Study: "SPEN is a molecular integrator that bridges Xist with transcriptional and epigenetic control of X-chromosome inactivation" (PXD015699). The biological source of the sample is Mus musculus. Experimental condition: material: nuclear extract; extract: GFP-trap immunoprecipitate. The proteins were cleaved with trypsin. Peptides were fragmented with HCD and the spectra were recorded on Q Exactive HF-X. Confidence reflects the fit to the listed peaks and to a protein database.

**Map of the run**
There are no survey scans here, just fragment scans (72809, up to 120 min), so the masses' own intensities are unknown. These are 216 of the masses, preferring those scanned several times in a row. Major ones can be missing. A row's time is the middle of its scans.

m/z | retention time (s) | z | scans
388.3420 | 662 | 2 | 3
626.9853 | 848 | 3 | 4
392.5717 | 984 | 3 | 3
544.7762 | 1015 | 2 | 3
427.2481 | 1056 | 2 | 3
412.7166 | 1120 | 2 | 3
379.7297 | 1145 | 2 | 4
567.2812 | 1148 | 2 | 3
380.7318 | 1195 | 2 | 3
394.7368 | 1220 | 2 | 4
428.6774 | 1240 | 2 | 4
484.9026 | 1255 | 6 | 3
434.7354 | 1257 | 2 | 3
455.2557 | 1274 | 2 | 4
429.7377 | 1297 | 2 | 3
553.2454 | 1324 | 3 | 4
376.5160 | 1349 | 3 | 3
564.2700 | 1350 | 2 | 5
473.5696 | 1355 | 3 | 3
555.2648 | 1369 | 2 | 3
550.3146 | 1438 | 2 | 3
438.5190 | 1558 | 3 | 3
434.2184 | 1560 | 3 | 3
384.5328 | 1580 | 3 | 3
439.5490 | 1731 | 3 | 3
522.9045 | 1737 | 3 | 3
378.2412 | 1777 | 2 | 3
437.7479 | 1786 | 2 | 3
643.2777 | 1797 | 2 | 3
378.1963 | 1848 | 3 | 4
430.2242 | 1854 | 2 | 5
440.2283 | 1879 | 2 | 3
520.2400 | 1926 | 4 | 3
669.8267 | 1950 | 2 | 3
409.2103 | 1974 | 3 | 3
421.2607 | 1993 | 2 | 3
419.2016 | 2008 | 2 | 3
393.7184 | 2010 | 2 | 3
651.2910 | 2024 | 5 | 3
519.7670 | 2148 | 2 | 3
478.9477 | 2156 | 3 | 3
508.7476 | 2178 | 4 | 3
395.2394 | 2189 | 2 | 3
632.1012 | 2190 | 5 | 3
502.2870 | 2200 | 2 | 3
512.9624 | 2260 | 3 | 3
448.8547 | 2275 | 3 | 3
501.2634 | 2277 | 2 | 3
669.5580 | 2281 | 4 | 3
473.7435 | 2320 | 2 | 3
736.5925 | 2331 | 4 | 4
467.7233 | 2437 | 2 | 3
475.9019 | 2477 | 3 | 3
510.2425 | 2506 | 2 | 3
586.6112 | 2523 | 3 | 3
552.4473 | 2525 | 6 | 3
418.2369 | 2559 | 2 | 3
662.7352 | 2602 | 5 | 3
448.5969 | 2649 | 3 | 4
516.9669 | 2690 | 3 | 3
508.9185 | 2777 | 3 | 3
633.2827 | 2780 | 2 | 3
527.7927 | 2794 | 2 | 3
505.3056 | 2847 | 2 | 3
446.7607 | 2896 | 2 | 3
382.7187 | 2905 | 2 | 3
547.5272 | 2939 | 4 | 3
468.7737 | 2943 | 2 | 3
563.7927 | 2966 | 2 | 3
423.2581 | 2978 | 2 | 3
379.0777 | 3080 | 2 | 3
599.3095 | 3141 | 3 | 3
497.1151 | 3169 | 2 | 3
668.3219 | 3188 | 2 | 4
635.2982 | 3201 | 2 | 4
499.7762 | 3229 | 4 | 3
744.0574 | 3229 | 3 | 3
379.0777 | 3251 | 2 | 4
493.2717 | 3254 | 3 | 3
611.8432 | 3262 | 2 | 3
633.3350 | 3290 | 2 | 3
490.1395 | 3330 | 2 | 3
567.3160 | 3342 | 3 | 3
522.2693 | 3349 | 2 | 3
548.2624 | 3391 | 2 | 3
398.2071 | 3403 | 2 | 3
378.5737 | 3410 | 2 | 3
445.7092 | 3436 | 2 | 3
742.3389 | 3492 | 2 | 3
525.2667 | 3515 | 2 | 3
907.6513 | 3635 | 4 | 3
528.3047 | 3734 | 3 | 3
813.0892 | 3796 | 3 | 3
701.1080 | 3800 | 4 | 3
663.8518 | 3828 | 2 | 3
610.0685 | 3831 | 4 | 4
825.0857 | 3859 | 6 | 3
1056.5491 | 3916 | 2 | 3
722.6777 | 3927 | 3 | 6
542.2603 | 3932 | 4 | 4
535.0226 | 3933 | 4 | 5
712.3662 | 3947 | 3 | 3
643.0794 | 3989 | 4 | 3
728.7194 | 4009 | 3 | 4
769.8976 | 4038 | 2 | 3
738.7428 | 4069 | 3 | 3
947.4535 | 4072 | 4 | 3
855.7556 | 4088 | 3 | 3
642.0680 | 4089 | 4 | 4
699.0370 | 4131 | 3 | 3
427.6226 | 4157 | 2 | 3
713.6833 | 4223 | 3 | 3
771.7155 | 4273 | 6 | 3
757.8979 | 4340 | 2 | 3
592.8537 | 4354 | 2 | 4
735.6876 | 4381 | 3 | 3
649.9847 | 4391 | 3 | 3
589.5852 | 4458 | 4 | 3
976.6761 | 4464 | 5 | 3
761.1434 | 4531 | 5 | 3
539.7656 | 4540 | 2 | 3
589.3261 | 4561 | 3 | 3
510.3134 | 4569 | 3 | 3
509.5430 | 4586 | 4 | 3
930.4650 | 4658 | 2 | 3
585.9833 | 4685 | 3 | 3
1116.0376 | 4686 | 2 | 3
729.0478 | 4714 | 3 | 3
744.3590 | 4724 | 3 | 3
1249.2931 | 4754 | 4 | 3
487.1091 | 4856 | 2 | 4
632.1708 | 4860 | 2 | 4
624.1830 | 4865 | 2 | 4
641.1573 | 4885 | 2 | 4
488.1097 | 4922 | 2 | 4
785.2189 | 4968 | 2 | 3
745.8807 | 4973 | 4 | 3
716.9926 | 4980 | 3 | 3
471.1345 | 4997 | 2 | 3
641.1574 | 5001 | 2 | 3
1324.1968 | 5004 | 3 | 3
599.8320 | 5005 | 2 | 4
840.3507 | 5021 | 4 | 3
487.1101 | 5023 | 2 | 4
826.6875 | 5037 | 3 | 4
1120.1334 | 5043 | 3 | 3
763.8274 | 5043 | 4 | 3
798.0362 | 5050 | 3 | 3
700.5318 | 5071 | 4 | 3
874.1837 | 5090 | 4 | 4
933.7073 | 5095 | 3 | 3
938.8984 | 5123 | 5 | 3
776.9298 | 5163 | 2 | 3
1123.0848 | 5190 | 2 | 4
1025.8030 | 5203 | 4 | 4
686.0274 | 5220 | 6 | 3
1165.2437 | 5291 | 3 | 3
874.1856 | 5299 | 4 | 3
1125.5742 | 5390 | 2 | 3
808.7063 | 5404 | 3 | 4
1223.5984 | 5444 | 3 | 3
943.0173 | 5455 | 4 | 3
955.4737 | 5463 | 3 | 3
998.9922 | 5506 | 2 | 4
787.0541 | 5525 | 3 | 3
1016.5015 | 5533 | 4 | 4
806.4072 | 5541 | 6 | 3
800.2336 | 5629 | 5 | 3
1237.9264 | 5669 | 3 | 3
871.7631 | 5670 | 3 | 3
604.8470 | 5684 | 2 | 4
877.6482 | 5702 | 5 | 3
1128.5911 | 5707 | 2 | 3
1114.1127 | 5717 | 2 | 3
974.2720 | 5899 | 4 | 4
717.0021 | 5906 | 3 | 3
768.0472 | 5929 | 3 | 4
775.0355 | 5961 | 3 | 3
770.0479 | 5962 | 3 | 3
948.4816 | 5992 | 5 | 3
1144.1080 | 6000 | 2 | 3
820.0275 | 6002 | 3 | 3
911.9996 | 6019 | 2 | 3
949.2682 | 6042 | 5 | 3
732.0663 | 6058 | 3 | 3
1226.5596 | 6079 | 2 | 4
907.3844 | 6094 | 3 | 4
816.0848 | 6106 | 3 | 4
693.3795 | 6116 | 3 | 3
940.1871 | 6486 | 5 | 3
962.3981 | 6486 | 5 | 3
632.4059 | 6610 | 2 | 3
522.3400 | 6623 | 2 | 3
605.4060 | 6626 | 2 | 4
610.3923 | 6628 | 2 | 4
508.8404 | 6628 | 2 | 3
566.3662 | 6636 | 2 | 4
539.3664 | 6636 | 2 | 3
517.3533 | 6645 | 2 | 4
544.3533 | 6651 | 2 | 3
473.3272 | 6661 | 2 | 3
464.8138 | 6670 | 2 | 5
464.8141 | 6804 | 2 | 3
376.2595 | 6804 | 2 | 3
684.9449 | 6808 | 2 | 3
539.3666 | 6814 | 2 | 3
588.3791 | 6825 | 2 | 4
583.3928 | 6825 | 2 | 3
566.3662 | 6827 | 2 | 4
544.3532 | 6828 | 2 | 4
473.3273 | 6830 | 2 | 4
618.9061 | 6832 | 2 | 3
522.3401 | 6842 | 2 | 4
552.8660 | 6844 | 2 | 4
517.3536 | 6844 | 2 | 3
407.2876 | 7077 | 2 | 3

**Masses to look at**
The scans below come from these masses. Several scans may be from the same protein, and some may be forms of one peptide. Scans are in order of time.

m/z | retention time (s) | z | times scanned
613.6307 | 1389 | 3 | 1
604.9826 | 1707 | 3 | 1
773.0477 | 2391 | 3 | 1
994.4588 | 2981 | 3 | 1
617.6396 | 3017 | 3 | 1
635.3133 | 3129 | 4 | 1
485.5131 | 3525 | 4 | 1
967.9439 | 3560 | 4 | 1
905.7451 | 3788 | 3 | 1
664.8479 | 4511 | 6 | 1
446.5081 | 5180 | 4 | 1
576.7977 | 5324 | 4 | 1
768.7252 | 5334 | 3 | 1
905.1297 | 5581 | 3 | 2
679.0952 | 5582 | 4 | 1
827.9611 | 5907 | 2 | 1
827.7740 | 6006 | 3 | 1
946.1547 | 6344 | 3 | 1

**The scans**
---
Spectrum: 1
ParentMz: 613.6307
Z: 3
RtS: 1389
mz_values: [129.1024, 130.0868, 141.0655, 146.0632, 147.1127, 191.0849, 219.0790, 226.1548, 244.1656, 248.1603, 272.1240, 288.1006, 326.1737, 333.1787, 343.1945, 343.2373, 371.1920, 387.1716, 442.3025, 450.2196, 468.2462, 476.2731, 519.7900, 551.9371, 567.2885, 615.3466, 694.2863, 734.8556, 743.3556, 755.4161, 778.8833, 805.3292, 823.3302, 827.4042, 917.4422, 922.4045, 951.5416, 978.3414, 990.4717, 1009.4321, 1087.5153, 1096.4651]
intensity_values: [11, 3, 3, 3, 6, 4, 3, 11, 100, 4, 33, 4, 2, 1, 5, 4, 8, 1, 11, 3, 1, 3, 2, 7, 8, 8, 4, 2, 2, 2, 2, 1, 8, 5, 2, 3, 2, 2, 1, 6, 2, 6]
Candidate: GGAPAQFEDRKDPHGEK, 90%
From: Death-inducer obliterator 1 (Dido1, Q8C9B9)
Peaks accounted for: 147.1127 (y1), 333.1787 (y3), 567.2885 (y5), 743.3556 (y12 2+), 778.8833 (y13 2+), 827.4042 (y14 2+), 551.9371 (y14 3+), 129.1024 (y1-H2O), 130.0868 (y1-NH3), 734.8556 (y12-NH3 2+)
Looks chimeric with: MSSVEEDSDTK (2+, m/z 614.26): 219.0790 (b2), 248.1603 (y2), 450.2196 (y4), 694.2863 (y6), 823.3302 (y7), 922.4045 (y8), 1009.4321 (y9), 1096.4651 (y10)

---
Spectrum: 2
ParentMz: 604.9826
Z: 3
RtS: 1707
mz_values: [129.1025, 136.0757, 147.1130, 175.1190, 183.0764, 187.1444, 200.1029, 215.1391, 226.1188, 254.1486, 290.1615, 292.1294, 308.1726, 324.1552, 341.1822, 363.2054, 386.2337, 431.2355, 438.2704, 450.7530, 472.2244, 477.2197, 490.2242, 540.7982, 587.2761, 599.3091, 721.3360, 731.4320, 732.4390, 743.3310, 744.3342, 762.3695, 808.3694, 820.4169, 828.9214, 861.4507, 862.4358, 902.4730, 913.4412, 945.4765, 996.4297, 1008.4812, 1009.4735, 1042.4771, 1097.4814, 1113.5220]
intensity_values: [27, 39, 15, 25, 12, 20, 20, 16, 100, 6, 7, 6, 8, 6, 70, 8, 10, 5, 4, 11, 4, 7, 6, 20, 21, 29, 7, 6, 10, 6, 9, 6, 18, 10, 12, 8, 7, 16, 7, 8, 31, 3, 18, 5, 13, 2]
Candidate: RQLEEQEEALRQQR, 90%
From: Death-inducer obliterator 1 (Dido1, Q8C9B9)
Peaks accounted for: 175.1190 (y1), 431.2355 (y3), 386.2337 (y6 2+), 450.7530 (y7 2+), 828.9214 (y13 2+), 913.4412 (b7), 1042.4771 (b8), 1113.5220 (b9), 820.4169 (y13-NH3 2+), 599.3091 (precursor-NH3 3+)

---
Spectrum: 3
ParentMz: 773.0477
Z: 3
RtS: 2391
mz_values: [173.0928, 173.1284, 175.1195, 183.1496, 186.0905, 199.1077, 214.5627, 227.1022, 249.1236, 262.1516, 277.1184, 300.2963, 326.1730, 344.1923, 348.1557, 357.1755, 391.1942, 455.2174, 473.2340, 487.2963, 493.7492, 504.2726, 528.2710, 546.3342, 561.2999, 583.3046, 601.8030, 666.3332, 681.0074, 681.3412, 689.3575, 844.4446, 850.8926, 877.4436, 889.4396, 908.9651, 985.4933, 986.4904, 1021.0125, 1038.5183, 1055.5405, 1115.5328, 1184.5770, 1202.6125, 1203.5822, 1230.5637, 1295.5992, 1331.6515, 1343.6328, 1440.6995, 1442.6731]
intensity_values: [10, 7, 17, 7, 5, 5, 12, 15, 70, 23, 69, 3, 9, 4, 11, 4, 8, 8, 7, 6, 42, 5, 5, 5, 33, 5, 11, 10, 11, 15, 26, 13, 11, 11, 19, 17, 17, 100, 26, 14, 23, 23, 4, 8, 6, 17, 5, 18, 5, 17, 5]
Candidate: FEAGSKEKPLDEPEAQGLESR, 99%
From: Death-inducer obliterator 1 (Dido1, Q8C9B9)
Peaks accounted for: 175.1195 (y1), 262.1516 (y2), 391.1942 (y3), 561.2999 (y5), 689.3575 (y6), 889.4396 (y8), 986.4904 (y9), 493.7492 (y9 2+), 1115.5328 (y10), 1230.5637 (y11), 1440.6995 (y13), 985.4933 (y18 2+), 1021.0125 (y19 2+), 681.0074 (y19 3+), 277.1184 (b2), 348.1557 (b3), 877.4436 (b8), 1202.6125 (b11), 601.8030 (b11 2+), 1331.6515 (b12), 666.3332 (b12 2+), 249.1236 (a2), 199.1077 (internal-EP-CO), 227.1022 (internal-EP), 326.1730 (internal-PLD), 344.1923 (internal-AGSK), 455.2174 (internal-PLDE), 681.3412 (y19 3+ isotope)

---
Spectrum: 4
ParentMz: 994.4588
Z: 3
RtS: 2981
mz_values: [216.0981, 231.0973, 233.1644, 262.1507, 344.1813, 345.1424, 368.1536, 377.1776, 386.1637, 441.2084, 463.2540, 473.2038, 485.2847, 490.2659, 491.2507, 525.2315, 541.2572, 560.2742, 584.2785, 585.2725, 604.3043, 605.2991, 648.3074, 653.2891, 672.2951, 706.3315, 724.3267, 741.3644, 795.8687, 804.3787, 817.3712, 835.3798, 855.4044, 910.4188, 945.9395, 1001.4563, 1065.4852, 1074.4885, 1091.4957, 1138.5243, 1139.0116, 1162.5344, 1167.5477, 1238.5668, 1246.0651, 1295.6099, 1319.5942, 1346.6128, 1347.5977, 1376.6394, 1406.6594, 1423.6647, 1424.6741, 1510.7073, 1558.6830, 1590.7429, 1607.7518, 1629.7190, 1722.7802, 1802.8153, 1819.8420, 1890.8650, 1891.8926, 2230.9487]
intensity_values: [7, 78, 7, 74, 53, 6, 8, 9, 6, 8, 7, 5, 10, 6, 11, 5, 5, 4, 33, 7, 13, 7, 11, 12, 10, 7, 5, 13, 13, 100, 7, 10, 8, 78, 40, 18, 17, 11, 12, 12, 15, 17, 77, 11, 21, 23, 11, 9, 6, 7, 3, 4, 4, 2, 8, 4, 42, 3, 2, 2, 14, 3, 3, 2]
Candidate: TELFSQEQQAPDPSQGAPNTNHNLDSR, 99%
From: Death-inducer obliterator 1 (Dido1, Q8C9B9)
Peaks accounted for: 262.1507 (y2), 377.1776 (y3), 490.2659 (y4), 604.3043 (y5), 741.3644 (y6), 855.4044 (y7), 1167.5477 (y10), 584.2785 (y10 2+), 1295.6099 (y12), 648.3074 (y12 2+), 1423.6647 (y13), 1510.7073 (y14), 1607.7518 (y15), 804.3787 (y15 2+), 1722.7802 (y16), 1819.8420 (y17), 910.4188 (y17 2+), 1890.8650 (y18), 945.9395 (y18 2+), 1138.5243 (y21 2+), 1246.0651 (y23 2+), 1319.5942 (y24 2+), 231.0973 (b2), 344.1813 (b3), 491.2507 (b4), 706.3315 (b6), 835.3798 (b7), 1091.4957 (b9), 1162.5344 (b10), 795.8687 (y15-NH3 2+), 1802.8153 (y17-NH3), 1001.4563 (y19-NH3 2+), 1065.4852 (y20-NH3 2+), 560.2742 (b5-H2O), 817.3712 (b7-H2O), 463.2540 (a4), 216.0981 (internal-SQ), 345.1424 (internal-SQE), 368.1536 (internal-QEQ-H2O), 386.1637 (internal-QEQ), 441.2084 (internal-PSQGA), 525.2315 (internal-PDPSQ), 1424.6741 (y13 isotope)

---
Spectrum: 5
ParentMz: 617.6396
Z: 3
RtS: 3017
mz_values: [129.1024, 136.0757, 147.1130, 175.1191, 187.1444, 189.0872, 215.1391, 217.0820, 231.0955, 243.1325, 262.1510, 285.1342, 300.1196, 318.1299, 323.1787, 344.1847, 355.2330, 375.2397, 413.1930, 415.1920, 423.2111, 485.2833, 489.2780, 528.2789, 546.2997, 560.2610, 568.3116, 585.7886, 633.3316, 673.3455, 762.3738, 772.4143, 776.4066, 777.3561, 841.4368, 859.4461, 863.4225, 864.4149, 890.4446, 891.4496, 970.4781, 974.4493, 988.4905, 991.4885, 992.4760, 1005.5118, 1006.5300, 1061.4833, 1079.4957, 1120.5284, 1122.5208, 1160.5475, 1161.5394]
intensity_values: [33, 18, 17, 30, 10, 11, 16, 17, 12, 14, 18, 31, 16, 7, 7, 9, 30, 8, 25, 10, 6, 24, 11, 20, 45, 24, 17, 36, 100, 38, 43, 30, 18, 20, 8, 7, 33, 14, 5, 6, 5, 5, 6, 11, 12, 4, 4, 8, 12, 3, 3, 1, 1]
Candidate: FHQFLVSETESGNISR, 99%
From: RNA cytosine C(5)-methyltransferase NSUN2 (Nsun2, Q1HFZ0)
Peaks accounted for: 175.1191 (y1), 262.1510 (y2), 489.2780 (y4), 546.2997 (y5), 633.3316 (y6), 762.3738 (y7), 863.4225 (y8), 1079.4957 (y10), 285.1342 (b2), 413.1930 (b3), 560.2610 (b4), 673.3455 (b5), 772.4143 (b6), 859.4461 (b7), 988.4905 (b8), 423.2111 (y8-H2O 2+), 974.4493 (y9-H2O), 1061.4833 (y10-H2O), 1160.5475 (y11-H2O), 1161.5394 (y11-NH3), 841.4368 (b7-H2O), 970.4781 (b8-H2O), 189.0872 (internal-SE-CO), 217.0820 (internal-SE), 231.0955 (internal-ET), 300.1196 (internal-SET-H2O), 318.1299 (internal-SET)

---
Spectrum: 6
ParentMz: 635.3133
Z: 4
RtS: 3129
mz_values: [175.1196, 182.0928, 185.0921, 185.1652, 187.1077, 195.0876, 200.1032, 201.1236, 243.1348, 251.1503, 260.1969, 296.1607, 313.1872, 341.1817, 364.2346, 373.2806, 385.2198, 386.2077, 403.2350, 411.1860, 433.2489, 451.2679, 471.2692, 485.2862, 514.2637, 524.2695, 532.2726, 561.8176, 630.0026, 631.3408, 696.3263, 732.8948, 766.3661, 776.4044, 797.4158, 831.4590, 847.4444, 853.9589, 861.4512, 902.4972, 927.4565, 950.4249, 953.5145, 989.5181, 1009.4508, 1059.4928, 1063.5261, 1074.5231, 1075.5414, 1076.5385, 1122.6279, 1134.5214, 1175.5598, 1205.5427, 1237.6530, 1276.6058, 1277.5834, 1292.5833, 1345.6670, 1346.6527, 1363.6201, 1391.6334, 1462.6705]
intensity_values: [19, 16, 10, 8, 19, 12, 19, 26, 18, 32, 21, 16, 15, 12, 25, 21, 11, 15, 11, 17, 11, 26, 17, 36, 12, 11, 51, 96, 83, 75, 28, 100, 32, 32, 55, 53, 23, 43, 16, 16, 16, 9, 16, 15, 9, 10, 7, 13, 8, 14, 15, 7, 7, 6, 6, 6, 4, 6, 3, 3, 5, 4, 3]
Candidate: VSATERPADFTTDASSASLVEQQK, 99%
From: Death-inducer obliterator 1 (Dido1, Q8C9B9)
Peaks accounted for: 403.2350 (y3), 532.2726 (y4), 631.3408 (y5), 831.4590 (y7), 902.4972 (y8), 989.5181 (y9), 1076.5385 (y10), 187.1077 (b2), 927.4565 (b9), 1074.5231 (b10), 1175.5598 (b11), 1276.6058 (b12), 1391.6334 (b13), 696.3263 (b13 2+), 1462.6705 (b14), 385.2198 (y3-H2O), 386.2077 (y3-NH3), 514.2637 (y4-H2O), 1345.6670 (y13-H2O), 1346.6527 (y13-NH3), 341.1817 (b4-H2O), 766.3661 (b15-H2O 2+), 1059.4928 (b21-H2O 2+)

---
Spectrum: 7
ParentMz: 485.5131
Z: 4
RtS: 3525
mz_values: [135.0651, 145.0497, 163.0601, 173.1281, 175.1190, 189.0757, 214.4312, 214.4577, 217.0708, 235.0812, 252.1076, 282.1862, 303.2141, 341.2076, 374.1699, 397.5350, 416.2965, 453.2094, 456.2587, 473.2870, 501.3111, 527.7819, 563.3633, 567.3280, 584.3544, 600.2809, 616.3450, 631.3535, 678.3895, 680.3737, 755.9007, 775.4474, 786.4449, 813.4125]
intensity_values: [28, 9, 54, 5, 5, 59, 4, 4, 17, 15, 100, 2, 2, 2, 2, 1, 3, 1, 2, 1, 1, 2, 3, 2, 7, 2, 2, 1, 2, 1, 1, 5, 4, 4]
Candidate: LTVDVDGRKEILFYDR, 90%
From: RNA cytosine C(5)-methyltransferase NSUN2 (Nsun2, Q1HFZ0)
Peaks accounted for: 175.1190 (y1), 453.2094 (y3), 600.2809 (y4), 755.9007 (y12 2+), 813.4125 (y13 2+)
Looks chimeric with: RGIEKPPFELPDFIKR (4+, m/z 486.28): 303.2141 (y2), 416.2965 (y3), 456.2587 (b4), 563.3633 (y4), 584.3544 (b5), 678.3895 (y5), 775.4474 (y6)

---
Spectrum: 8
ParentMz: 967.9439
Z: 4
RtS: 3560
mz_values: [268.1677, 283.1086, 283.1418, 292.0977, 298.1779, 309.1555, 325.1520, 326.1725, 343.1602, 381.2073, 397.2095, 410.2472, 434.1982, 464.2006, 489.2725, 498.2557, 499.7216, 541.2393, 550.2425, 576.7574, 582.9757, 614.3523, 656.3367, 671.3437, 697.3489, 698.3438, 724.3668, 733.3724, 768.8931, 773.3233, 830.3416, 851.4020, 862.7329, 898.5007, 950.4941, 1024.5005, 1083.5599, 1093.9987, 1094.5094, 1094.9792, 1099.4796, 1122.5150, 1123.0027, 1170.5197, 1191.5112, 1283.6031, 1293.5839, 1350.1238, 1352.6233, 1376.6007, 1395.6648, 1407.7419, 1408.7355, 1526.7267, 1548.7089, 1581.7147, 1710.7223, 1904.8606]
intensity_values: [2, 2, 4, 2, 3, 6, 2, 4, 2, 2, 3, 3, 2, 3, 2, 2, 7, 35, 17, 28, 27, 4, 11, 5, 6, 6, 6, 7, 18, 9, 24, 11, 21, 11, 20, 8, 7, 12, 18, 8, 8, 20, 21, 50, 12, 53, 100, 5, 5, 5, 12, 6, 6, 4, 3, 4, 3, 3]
Candidate: DRWDEAGPATALPSSAGPGQGHEADGQWATSEFREGK, 90%
From: Death-inducer obliterator 1 (Dido1, Q8C9B9)
Peaks accounted for: 489.2725 (y4), 1024.5005 (y9), 1395.6648 (y12), 698.3438 (y12 2+), 1581.7147 (y14), 1904.8606 (y17), 1093.9987 (y20 2+), 1122.5150 (y21 2+), 1293.5839 (y25 2+), 862.7329 (y25 3+), 1350.1238 (y26 2+), 1548.7089 (y31 2+), 773.3233 (b6), 830.3416 (b7), 464.2006 (b8 2+), 499.7216 (b9 2+), 1099.4796 (b10), 550.2425 (b10 2+), 1170.5197 (b11), 1283.6031 (b12), 541.2393 (b10-H2O 2+), 576.7574 (b11-H2O 2+), 283.1418 (internal-PGQ), 298.1779 (internal-LPS), 343.1602 (internal-PSSA), 1094.5094 (y20 2+ isotope)

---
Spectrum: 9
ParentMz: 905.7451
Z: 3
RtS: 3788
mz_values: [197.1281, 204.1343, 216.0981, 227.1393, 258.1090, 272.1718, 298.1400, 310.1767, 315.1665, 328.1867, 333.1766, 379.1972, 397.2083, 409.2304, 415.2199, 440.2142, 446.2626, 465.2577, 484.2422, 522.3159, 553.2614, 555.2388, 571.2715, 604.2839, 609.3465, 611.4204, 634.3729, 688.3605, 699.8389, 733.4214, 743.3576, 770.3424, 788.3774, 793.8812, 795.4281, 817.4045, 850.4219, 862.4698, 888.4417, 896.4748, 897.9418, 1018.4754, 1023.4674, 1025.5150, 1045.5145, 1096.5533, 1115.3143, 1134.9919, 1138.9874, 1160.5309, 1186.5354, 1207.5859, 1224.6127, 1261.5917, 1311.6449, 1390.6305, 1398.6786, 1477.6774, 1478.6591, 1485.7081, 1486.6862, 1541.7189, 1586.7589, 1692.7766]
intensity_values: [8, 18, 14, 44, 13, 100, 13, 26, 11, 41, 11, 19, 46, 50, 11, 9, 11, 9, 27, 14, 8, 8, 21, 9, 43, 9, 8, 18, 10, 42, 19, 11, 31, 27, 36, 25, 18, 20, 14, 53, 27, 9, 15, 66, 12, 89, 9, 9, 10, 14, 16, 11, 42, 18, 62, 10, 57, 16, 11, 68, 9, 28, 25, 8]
Candidate: QEPEASQGPVSQSETDDIENQLEGK, 90%
From: Death-inducer obliterator 1 (Dido1, Q8C9B9)
Peaks accounted for: 204.1343 (y2), 333.1766 (y3), 446.2626 (y4), 688.3605 (y6), 817.4045 (y7), 1045.5145 (y9), 1160.5309 (y10), 1261.5917 (y11), 1390.6305 (y12), 1477.6774 (y13), 1692.7766 (y15), 258.1090 (b2), 555.2388 (b5), 770.3424 (b7), 1023.4674 (b10), 315.1665 (y3-H2O)

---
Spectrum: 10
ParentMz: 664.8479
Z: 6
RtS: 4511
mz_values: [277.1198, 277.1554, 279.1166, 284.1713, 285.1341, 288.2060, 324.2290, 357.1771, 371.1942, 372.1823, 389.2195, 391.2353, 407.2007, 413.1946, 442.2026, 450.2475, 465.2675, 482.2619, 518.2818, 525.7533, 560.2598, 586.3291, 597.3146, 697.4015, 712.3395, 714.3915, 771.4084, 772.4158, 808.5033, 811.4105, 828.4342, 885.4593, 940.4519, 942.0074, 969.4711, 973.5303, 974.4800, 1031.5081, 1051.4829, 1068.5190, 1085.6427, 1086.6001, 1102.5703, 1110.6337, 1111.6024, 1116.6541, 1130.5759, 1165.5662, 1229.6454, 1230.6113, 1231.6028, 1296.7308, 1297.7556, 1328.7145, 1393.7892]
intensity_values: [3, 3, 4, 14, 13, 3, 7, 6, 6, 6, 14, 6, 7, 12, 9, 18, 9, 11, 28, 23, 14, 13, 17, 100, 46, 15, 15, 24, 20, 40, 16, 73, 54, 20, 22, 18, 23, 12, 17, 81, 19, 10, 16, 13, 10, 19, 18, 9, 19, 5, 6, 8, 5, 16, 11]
Relative to scan 5, the neutral mass is about 2133.15 Da heavier. Shared peaks include scan 5's b2, b3, b4 and b6.
Candidate: FHQFLVSETESGNISRQEAVSMIPPLLLNVEPHHK, 90%
From: RNA cytosine C(5)-methyltransferase NSUN2 (Nsun2, Q1HFZ0)
Peaks accounted for: 284.1713 (y2), 518.2818 (y4), 973.5303 (y8), 1086.6001 (y9), 1296.7308 (y11), 1393.7892 (y12), 697.4015 (y12 2+), 465.2675 (y12 3+), 285.1341 (b2), 413.1946 (b3), 560.2598 (b4), 772.4158 (b6), 1165.5662 (b21-NH3 2+), 324.2290 (internal-PLL), 389.2195 (internal-QFL)

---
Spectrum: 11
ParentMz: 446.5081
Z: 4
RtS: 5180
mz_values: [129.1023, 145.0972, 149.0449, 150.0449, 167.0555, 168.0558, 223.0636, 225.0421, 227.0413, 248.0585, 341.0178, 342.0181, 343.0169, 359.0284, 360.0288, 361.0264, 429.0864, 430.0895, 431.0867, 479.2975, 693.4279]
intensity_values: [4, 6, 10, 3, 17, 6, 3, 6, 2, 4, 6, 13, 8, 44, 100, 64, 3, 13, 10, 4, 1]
Candidate: TASPLEHILQTLFGKK, 60%
From: Death-inducer obliterator 1 (Dido1, Q8C9B9), if the peptide is right
Peaks accounted for: 479.2975 (y4), 693.4279 (y6), 129.1023 (y1-H2O), 145.0972 (a2)

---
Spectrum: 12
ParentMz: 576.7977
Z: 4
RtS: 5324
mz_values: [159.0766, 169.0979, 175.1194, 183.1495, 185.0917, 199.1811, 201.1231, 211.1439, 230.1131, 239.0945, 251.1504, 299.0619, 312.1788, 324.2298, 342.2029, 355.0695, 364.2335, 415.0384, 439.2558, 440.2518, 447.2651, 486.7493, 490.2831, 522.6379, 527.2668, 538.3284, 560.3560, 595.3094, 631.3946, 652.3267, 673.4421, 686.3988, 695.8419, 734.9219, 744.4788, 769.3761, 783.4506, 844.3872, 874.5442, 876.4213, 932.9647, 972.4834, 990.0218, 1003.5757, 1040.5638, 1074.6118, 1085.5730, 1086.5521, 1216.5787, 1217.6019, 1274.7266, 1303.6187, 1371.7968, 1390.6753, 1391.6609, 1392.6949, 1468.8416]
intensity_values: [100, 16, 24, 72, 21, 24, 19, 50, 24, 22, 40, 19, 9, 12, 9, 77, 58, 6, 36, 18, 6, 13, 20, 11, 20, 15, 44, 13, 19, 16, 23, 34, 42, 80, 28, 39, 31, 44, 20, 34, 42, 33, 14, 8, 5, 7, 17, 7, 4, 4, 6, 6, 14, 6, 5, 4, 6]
Candidate: SAAPLLDVFSSMLKDTTSQHR, 99%
From: Death-inducer obliterator 1 (Dido1, Q8C9B9)
Peaks accounted for: 175.1194 (y1), 312.1788 (y2), 527.2668 (y4), 844.3872 (y7), 972.4834 (y8), 486.7493 (y8 2+), 1085.5730 (y9), 652.3267 (y11 2+), 1390.6753 (y12), 695.8419 (y12 2+), 769.3761 (y13 2+), 876.4213 (y15 2+), 159.0766 (b2), 230.1131 (b3), 440.2518 (b5), 932.9647 (b18 2+), 324.2298 (internal-PLL), 342.2029 (internal-LLD), 439.2558 (internal-PLLD), 538.3284 (internal-PLLDV)

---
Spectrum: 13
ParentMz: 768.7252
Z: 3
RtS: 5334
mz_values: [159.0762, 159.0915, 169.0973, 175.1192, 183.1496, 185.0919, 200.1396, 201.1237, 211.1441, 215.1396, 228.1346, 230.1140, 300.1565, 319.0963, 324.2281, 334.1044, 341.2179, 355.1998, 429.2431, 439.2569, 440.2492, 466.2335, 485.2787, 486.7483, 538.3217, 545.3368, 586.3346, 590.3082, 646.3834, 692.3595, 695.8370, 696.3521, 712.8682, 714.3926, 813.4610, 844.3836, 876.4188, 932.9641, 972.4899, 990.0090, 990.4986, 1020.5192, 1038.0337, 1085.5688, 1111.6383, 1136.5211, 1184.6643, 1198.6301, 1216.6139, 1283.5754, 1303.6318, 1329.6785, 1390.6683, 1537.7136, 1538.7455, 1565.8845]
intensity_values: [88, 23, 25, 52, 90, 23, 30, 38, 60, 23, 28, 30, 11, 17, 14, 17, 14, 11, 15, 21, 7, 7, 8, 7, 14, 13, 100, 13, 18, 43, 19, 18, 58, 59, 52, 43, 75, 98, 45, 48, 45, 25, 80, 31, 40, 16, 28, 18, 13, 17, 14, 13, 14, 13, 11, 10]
Same neutral mass as scan 12, at another charge and at about the same time. The peaks in common include that scan's y1, y7, y8, y8 2+, y9, y12, y12 2+ and y15 2+.
Candidate: SAAPLLDVFSSMLKDTTSQHR, 99%
From: Death-inducer obliterator 1 (Dido1, Q8C9B9)
Peaks accounted for: 175.1192 (y1), 844.3836 (y7), 972.4899 (y8), 486.7483 (y8 2+), 1085.5688 (y9), 1216.6139 (y10), 1303.6318 (y11), 1390.6683 (y12), 695.8370 (y12 2+), 1537.7136 (y13), 876.4188 (y15 2+), 1038.0337 (y18 2+), 692.3595 (y18 3+), 159.0762 (b2), 230.1140 (b3), 440.2492 (b5), 932.9641 (b18 2+), 324.2281 (internal-PLL), 439.2569 (internal-PLLD), 538.3217 (internal-PLLDV)

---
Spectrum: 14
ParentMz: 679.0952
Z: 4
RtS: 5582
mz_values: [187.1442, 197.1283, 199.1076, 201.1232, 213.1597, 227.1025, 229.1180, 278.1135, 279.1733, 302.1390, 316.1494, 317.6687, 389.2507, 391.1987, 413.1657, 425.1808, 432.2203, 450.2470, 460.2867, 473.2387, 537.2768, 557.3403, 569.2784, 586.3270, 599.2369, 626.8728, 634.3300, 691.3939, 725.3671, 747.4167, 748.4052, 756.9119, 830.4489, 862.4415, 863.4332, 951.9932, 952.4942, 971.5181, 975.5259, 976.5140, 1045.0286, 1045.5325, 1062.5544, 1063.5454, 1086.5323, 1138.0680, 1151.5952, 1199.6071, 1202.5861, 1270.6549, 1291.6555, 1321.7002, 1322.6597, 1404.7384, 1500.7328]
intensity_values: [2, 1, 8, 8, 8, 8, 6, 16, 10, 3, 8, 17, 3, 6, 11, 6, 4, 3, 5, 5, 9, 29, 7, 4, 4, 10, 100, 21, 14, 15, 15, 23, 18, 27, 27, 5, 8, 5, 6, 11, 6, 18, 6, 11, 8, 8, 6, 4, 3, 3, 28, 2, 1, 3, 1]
Candidate: IVPEGEWDQFMESLREPLPATLR, 99%
From: RNA cytosine C(5)-methyltransferase NSUN2 (Nsun2, Q1HFZ0)
Peaks accounted for: 389.2507 (y3), 460.2867 (y4), 557.3403 (y5), 279.1733 (y5 2+), 626.8728 (y11 2+), 691.3939 (y12 2+), 756.9119 (y13 2+), 830.4489 (y14 2+), 951.9932 (y16 2+), 1045.0286 (y17 2+), 1138.0680 (y19 2+), 1202.5861 (y20 2+), 213.1597 (b2), 748.4052 (y13-NH3 2+), 413.1657 (internal-PEGE), 952.4942 (y16 2+ isotope)
Looks chimeric with: KFDPFLDLSLDIPSQFR (3+, m/z 680.03): 391.1987 (b3), 450.2470 (y3), 537.2768 (y4), 634.3300 (y5), 747.4167 (y6), 862.4415 (y7), 863.4332 (b7), 975.5259 (y8), 976.5140 (b8), 1062.5544 (y9), 1063.5454 (b9), 1291.6555 (b11), 1404.7384 (b12)

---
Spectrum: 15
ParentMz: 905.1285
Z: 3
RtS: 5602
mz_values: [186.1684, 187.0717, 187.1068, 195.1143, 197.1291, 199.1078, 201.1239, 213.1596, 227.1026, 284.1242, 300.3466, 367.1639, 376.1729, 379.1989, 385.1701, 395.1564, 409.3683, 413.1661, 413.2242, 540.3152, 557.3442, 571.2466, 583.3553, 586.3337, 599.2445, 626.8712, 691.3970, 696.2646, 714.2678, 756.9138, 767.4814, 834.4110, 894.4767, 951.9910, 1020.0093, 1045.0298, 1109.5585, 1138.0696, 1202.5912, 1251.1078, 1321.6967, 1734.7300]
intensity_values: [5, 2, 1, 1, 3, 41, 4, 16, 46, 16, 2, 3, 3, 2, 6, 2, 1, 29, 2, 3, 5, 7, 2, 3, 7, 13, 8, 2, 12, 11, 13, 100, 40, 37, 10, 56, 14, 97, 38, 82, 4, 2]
Same neutral mass as scan 14, in a different charge state and at about the same time. Recurring here: that scan's y5, y11 2+, y12 2+, y13 2+, y16 2+, y17 2+, y19 2+ and y20 2+.
Candidate: IVPEGEWDQFMESLREPLPATLR, 99%
From: RNA cytosine C(5)-methyltransferase NSUN2 (Nsun2, Q1HFZ0)
Peaks accounted for: 557.3442 (y5), 767.4814 (y7), 583.3553 (y10 2+), 626.8712 (y11 2+), 691.3970 (y12 2+), 756.9138 (y13 2+), 894.4767 (y15 2+), 951.9910 (y16 2+), 1045.0298 (y17 2+), 1109.5585 (y18 2+), 1138.0696 (y19 2+), 1202.5912 (y20 2+), 1251.1078 (y21 2+), 834.4110 (y21 3+), 213.1596 (b2), 540.3152 (y5-NH3), 187.0717 (internal-EG), 197.1291 (internal-VP), 199.1078 (internal-PE-CO), 201.1239 (internal-SL), 227.1026 (internal-PE), 284.1242 (internal-PEG), 413.1661 (internal-PEGE), 599.2445 (internal-PEGEW), 714.2678 (internal-PEGEWD)

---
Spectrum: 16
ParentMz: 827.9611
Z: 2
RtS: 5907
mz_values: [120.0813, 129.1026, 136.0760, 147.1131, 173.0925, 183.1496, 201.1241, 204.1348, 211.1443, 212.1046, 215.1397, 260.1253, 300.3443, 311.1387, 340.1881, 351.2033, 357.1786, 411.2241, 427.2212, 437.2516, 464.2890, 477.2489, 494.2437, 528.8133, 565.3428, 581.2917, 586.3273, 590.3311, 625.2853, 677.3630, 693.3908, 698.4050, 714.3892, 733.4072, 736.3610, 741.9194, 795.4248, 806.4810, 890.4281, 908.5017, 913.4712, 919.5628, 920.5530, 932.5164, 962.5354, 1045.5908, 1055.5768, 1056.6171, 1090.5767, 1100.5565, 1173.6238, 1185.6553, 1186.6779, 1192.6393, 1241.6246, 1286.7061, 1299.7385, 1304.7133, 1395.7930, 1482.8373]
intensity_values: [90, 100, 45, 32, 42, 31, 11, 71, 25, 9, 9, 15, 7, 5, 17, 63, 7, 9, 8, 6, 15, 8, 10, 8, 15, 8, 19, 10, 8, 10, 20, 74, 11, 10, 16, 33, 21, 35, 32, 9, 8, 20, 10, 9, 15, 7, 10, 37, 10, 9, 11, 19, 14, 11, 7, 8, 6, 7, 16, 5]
Candidate: TASPLEHILQTLFGK, 99%
From: Death-inducer obliterator 1 (Dido1, Q8C9B9)
Peaks accounted for: 147.1131 (y1), 204.1348 (y2), 351.2033 (y3), 464.2890 (y4), 565.3428 (y5), 693.3908 (y6), 806.4810 (y7), 919.5628 (y8), 1056.6171 (y9), 528.8133 (y9 2+), 1185.6553 (y10), 1395.7930 (y12), 698.4050 (y12 2+), 1482.8373 (y13), 741.9194 (y13 2+), 173.0925 (b2), 260.1253 (b3), 357.1786 (b4), 736.3610 (b7), 962.5354 (b9), 1090.5767 (b10), 1304.7133 (b12), 129.1026 (y1-H2O), 733.4072 (y13-NH3 2+), 581.2917 (b6-H2O), 1173.6238 (b11-H2O), 1286.7061 (b12-H2O), 183.1496 (internal-PL-CO), 211.1443 (internal-PL), 215.1397 (internal-TL), 340.1881 (internal-PLE), 427.2212 (internal-SPLE), 477.2489 (internal-PLEH), 590.3311 (internal-PLEHI), 120.0813 (imm F)
Looks chimeric with: VPSEPDPPAPLAEGAFLAETSFLK (3+, m/z 828.43): 625.2853 (b6), 795.4248 (y7), 890.4281 (b9), 1055.5768 (y9)

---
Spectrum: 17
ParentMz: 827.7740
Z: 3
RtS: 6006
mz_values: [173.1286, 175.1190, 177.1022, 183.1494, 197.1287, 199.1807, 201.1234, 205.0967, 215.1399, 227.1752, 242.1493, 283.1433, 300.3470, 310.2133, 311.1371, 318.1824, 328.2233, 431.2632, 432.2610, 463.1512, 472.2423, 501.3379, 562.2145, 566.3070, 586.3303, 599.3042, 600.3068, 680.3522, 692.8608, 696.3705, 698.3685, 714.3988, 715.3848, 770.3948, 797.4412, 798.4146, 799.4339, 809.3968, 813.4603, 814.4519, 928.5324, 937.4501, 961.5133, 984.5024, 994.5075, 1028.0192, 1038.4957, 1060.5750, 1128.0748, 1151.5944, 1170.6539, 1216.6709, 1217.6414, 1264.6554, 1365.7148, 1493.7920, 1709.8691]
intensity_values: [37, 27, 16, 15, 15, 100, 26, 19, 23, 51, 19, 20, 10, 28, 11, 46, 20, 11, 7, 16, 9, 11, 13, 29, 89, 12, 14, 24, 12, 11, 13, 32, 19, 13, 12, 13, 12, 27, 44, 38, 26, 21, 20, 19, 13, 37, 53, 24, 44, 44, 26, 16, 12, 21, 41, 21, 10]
Candidate: IITVSMEDVKTLLTQENPFFR, 99%
From: RNA cytosine C(5)-methyltransferase NSUN2 (Nsun2, Q1HFZ0)
Peaks accounted for: 175.1190 (y1), 566.3070 (y4), 680.3522 (y5), 809.3968 (y6), 937.4501 (y7), 1038.4957 (y8), 1151.5944 (y9), 1264.6554 (y10), 1365.7148 (y11), 1493.7920 (y12), 984.5024 (y16 2+), 1028.0192 (y17 2+), 1128.0748 (y19 2+), 227.1752 (b2), 328.2233 (b3), 1217.6414 (b11), 310.2133 (b3-H2O), 199.1807 (a2), 173.1286 (internal-TV-CO), 197.1287 (internal-IT-H2O), 201.1234 (internal-TV), 215.1399 (internal-IT), 463.1512 (internal-SMED), 472.2423 (internal-EDVK)

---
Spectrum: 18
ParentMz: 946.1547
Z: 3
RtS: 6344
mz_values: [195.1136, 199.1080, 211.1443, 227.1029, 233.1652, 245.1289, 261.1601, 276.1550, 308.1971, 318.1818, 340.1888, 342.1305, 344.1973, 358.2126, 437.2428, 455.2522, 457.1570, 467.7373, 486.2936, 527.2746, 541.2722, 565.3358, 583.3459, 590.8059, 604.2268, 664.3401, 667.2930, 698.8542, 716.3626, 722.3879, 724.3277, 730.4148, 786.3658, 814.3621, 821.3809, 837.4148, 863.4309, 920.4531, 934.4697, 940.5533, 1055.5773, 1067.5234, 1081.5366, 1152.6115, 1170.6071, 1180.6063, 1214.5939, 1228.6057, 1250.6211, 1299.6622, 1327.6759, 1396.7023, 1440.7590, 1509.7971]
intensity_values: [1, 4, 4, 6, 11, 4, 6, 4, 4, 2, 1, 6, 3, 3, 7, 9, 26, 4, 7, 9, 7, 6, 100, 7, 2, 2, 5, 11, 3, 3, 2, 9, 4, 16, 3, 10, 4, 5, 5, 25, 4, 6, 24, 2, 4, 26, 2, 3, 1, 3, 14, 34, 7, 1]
Candidate: LFGFKEDPFVFIPEDDPLFPPIEK, 99%
From: RNA cytosine C(5)-methyltransferase NSUN2 (Nsun2, Q1HFZ0)
Peaks accounted for: 276.1550 (y2), 486.2936 (y4), 583.3459 (y5), 730.4148 (y6), 940.5533 (y8), 1055.5773 (y9), 1170.6071 (y10), 1396.7023 (y12), 698.8542 (y12 2+), 1509.7971 (y13), 261.1601 (b2), 318.1818 (b3), 722.3879 (b6), 837.4148 (b7), 934.4697 (b8), 467.7373 (b8 2+), 1081.5366 (b9), 541.2722 (b9 2+), 1180.6063 (b10), 590.8059 (b10 2+), 1327.6759 (b11), 664.3401 (b11 2+), 1440.7590 (b12), 565.3358 (y5-H2O), 233.1652 (a2), 1152.6115 (a10), 195.1136 (internal-PP), 199.1080 (internal-PE-CO), 211.1443 (internal-IP), 227.1029 (internal-PE), 245.1289 (internal-PF), 308.1971 (internal-PPI), 340.1888 (internal-IPE), 342.1305 (internal-EDP), 344.1973 (internal-PFV), 358.2126 (internal-FIP), 437.2428 (internal-PPIE), 457.1570 (internal-PEDD), 667.2930 (internal-PEDDPL)

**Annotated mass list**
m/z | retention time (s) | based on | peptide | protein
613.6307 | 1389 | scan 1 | GGAPAQFEDRKDPHGEK | Dido1
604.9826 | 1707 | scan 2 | RQLEEQEEALRQQR | Dido1
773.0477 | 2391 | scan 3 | FEAGSKEKPLDEPEAQGLESR | Dido1
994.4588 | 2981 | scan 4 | TELFSQEQQAPDPSQGAPNTNHNLDSR | Dido1
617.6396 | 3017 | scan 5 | FHQFLVSETESGNISR | Nsun2
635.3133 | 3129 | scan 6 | VSATERPADFTTDASSASLVEQQK | Dido1
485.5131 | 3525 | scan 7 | LTVDVDGRKEILFYDR | Nsun2
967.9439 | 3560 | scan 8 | DRWDEAGPATALPSSAGPGQGHEADGQWATSEFREGK | Dido1
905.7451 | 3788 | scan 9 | QEPEASQGPVSQSETDDIENQLEGK | Dido1
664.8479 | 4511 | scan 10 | FHQFLVSETESGNISRQEAVSMIPPLLLNVEPHHK | Nsun2
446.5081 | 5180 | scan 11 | TASPLEHILQTLFGKK (uncertain) | Dido1, if the peptide is right
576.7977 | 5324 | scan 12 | SAAPLLDVFSSMLKDTTSQHR | Dido1
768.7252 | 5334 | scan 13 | SAAPLLDVFSSMLKDTTSQHR | Dido1
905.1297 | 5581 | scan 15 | IVPEGEWDQFMESLREPLPATLR | Nsun2
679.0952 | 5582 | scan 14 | IVPEGEWDQFMESLREPLPATLR | Nsun2
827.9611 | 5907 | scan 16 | TASPLEHILQTLFGK | Dido1
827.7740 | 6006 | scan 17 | IITVSMEDVKTLLTQENPFFR | Nsun2
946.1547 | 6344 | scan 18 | LFGFKEDPFVFIPEDDPLFPPIEK | Nsun2

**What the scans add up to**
- Scans 1, 2, 3, 4, 6, 8, 9, 12, 13 and 16: 9 peptides of Death-inducer obliterator 1 (Dido1, Q8C9B9). These scans cover residues 214-238, 822-842, 1305-1319, 1446-1469, 1483-1496, 1524-1550, 1849-1865, 2050-2086 and 2103-2123 of its 2256 residues. Scan 11 may belong here too.
- Scans 5, 7, 10, 14, 15, 17 and 18: 6 peptides of RNA cytosine C(5)-methyltransferase NSUN2 (Nsun2, Q1HFZ0). These scans cover residues 57-79, 145-179, 249-264, 511-534 and 618-638 of its 757 residues.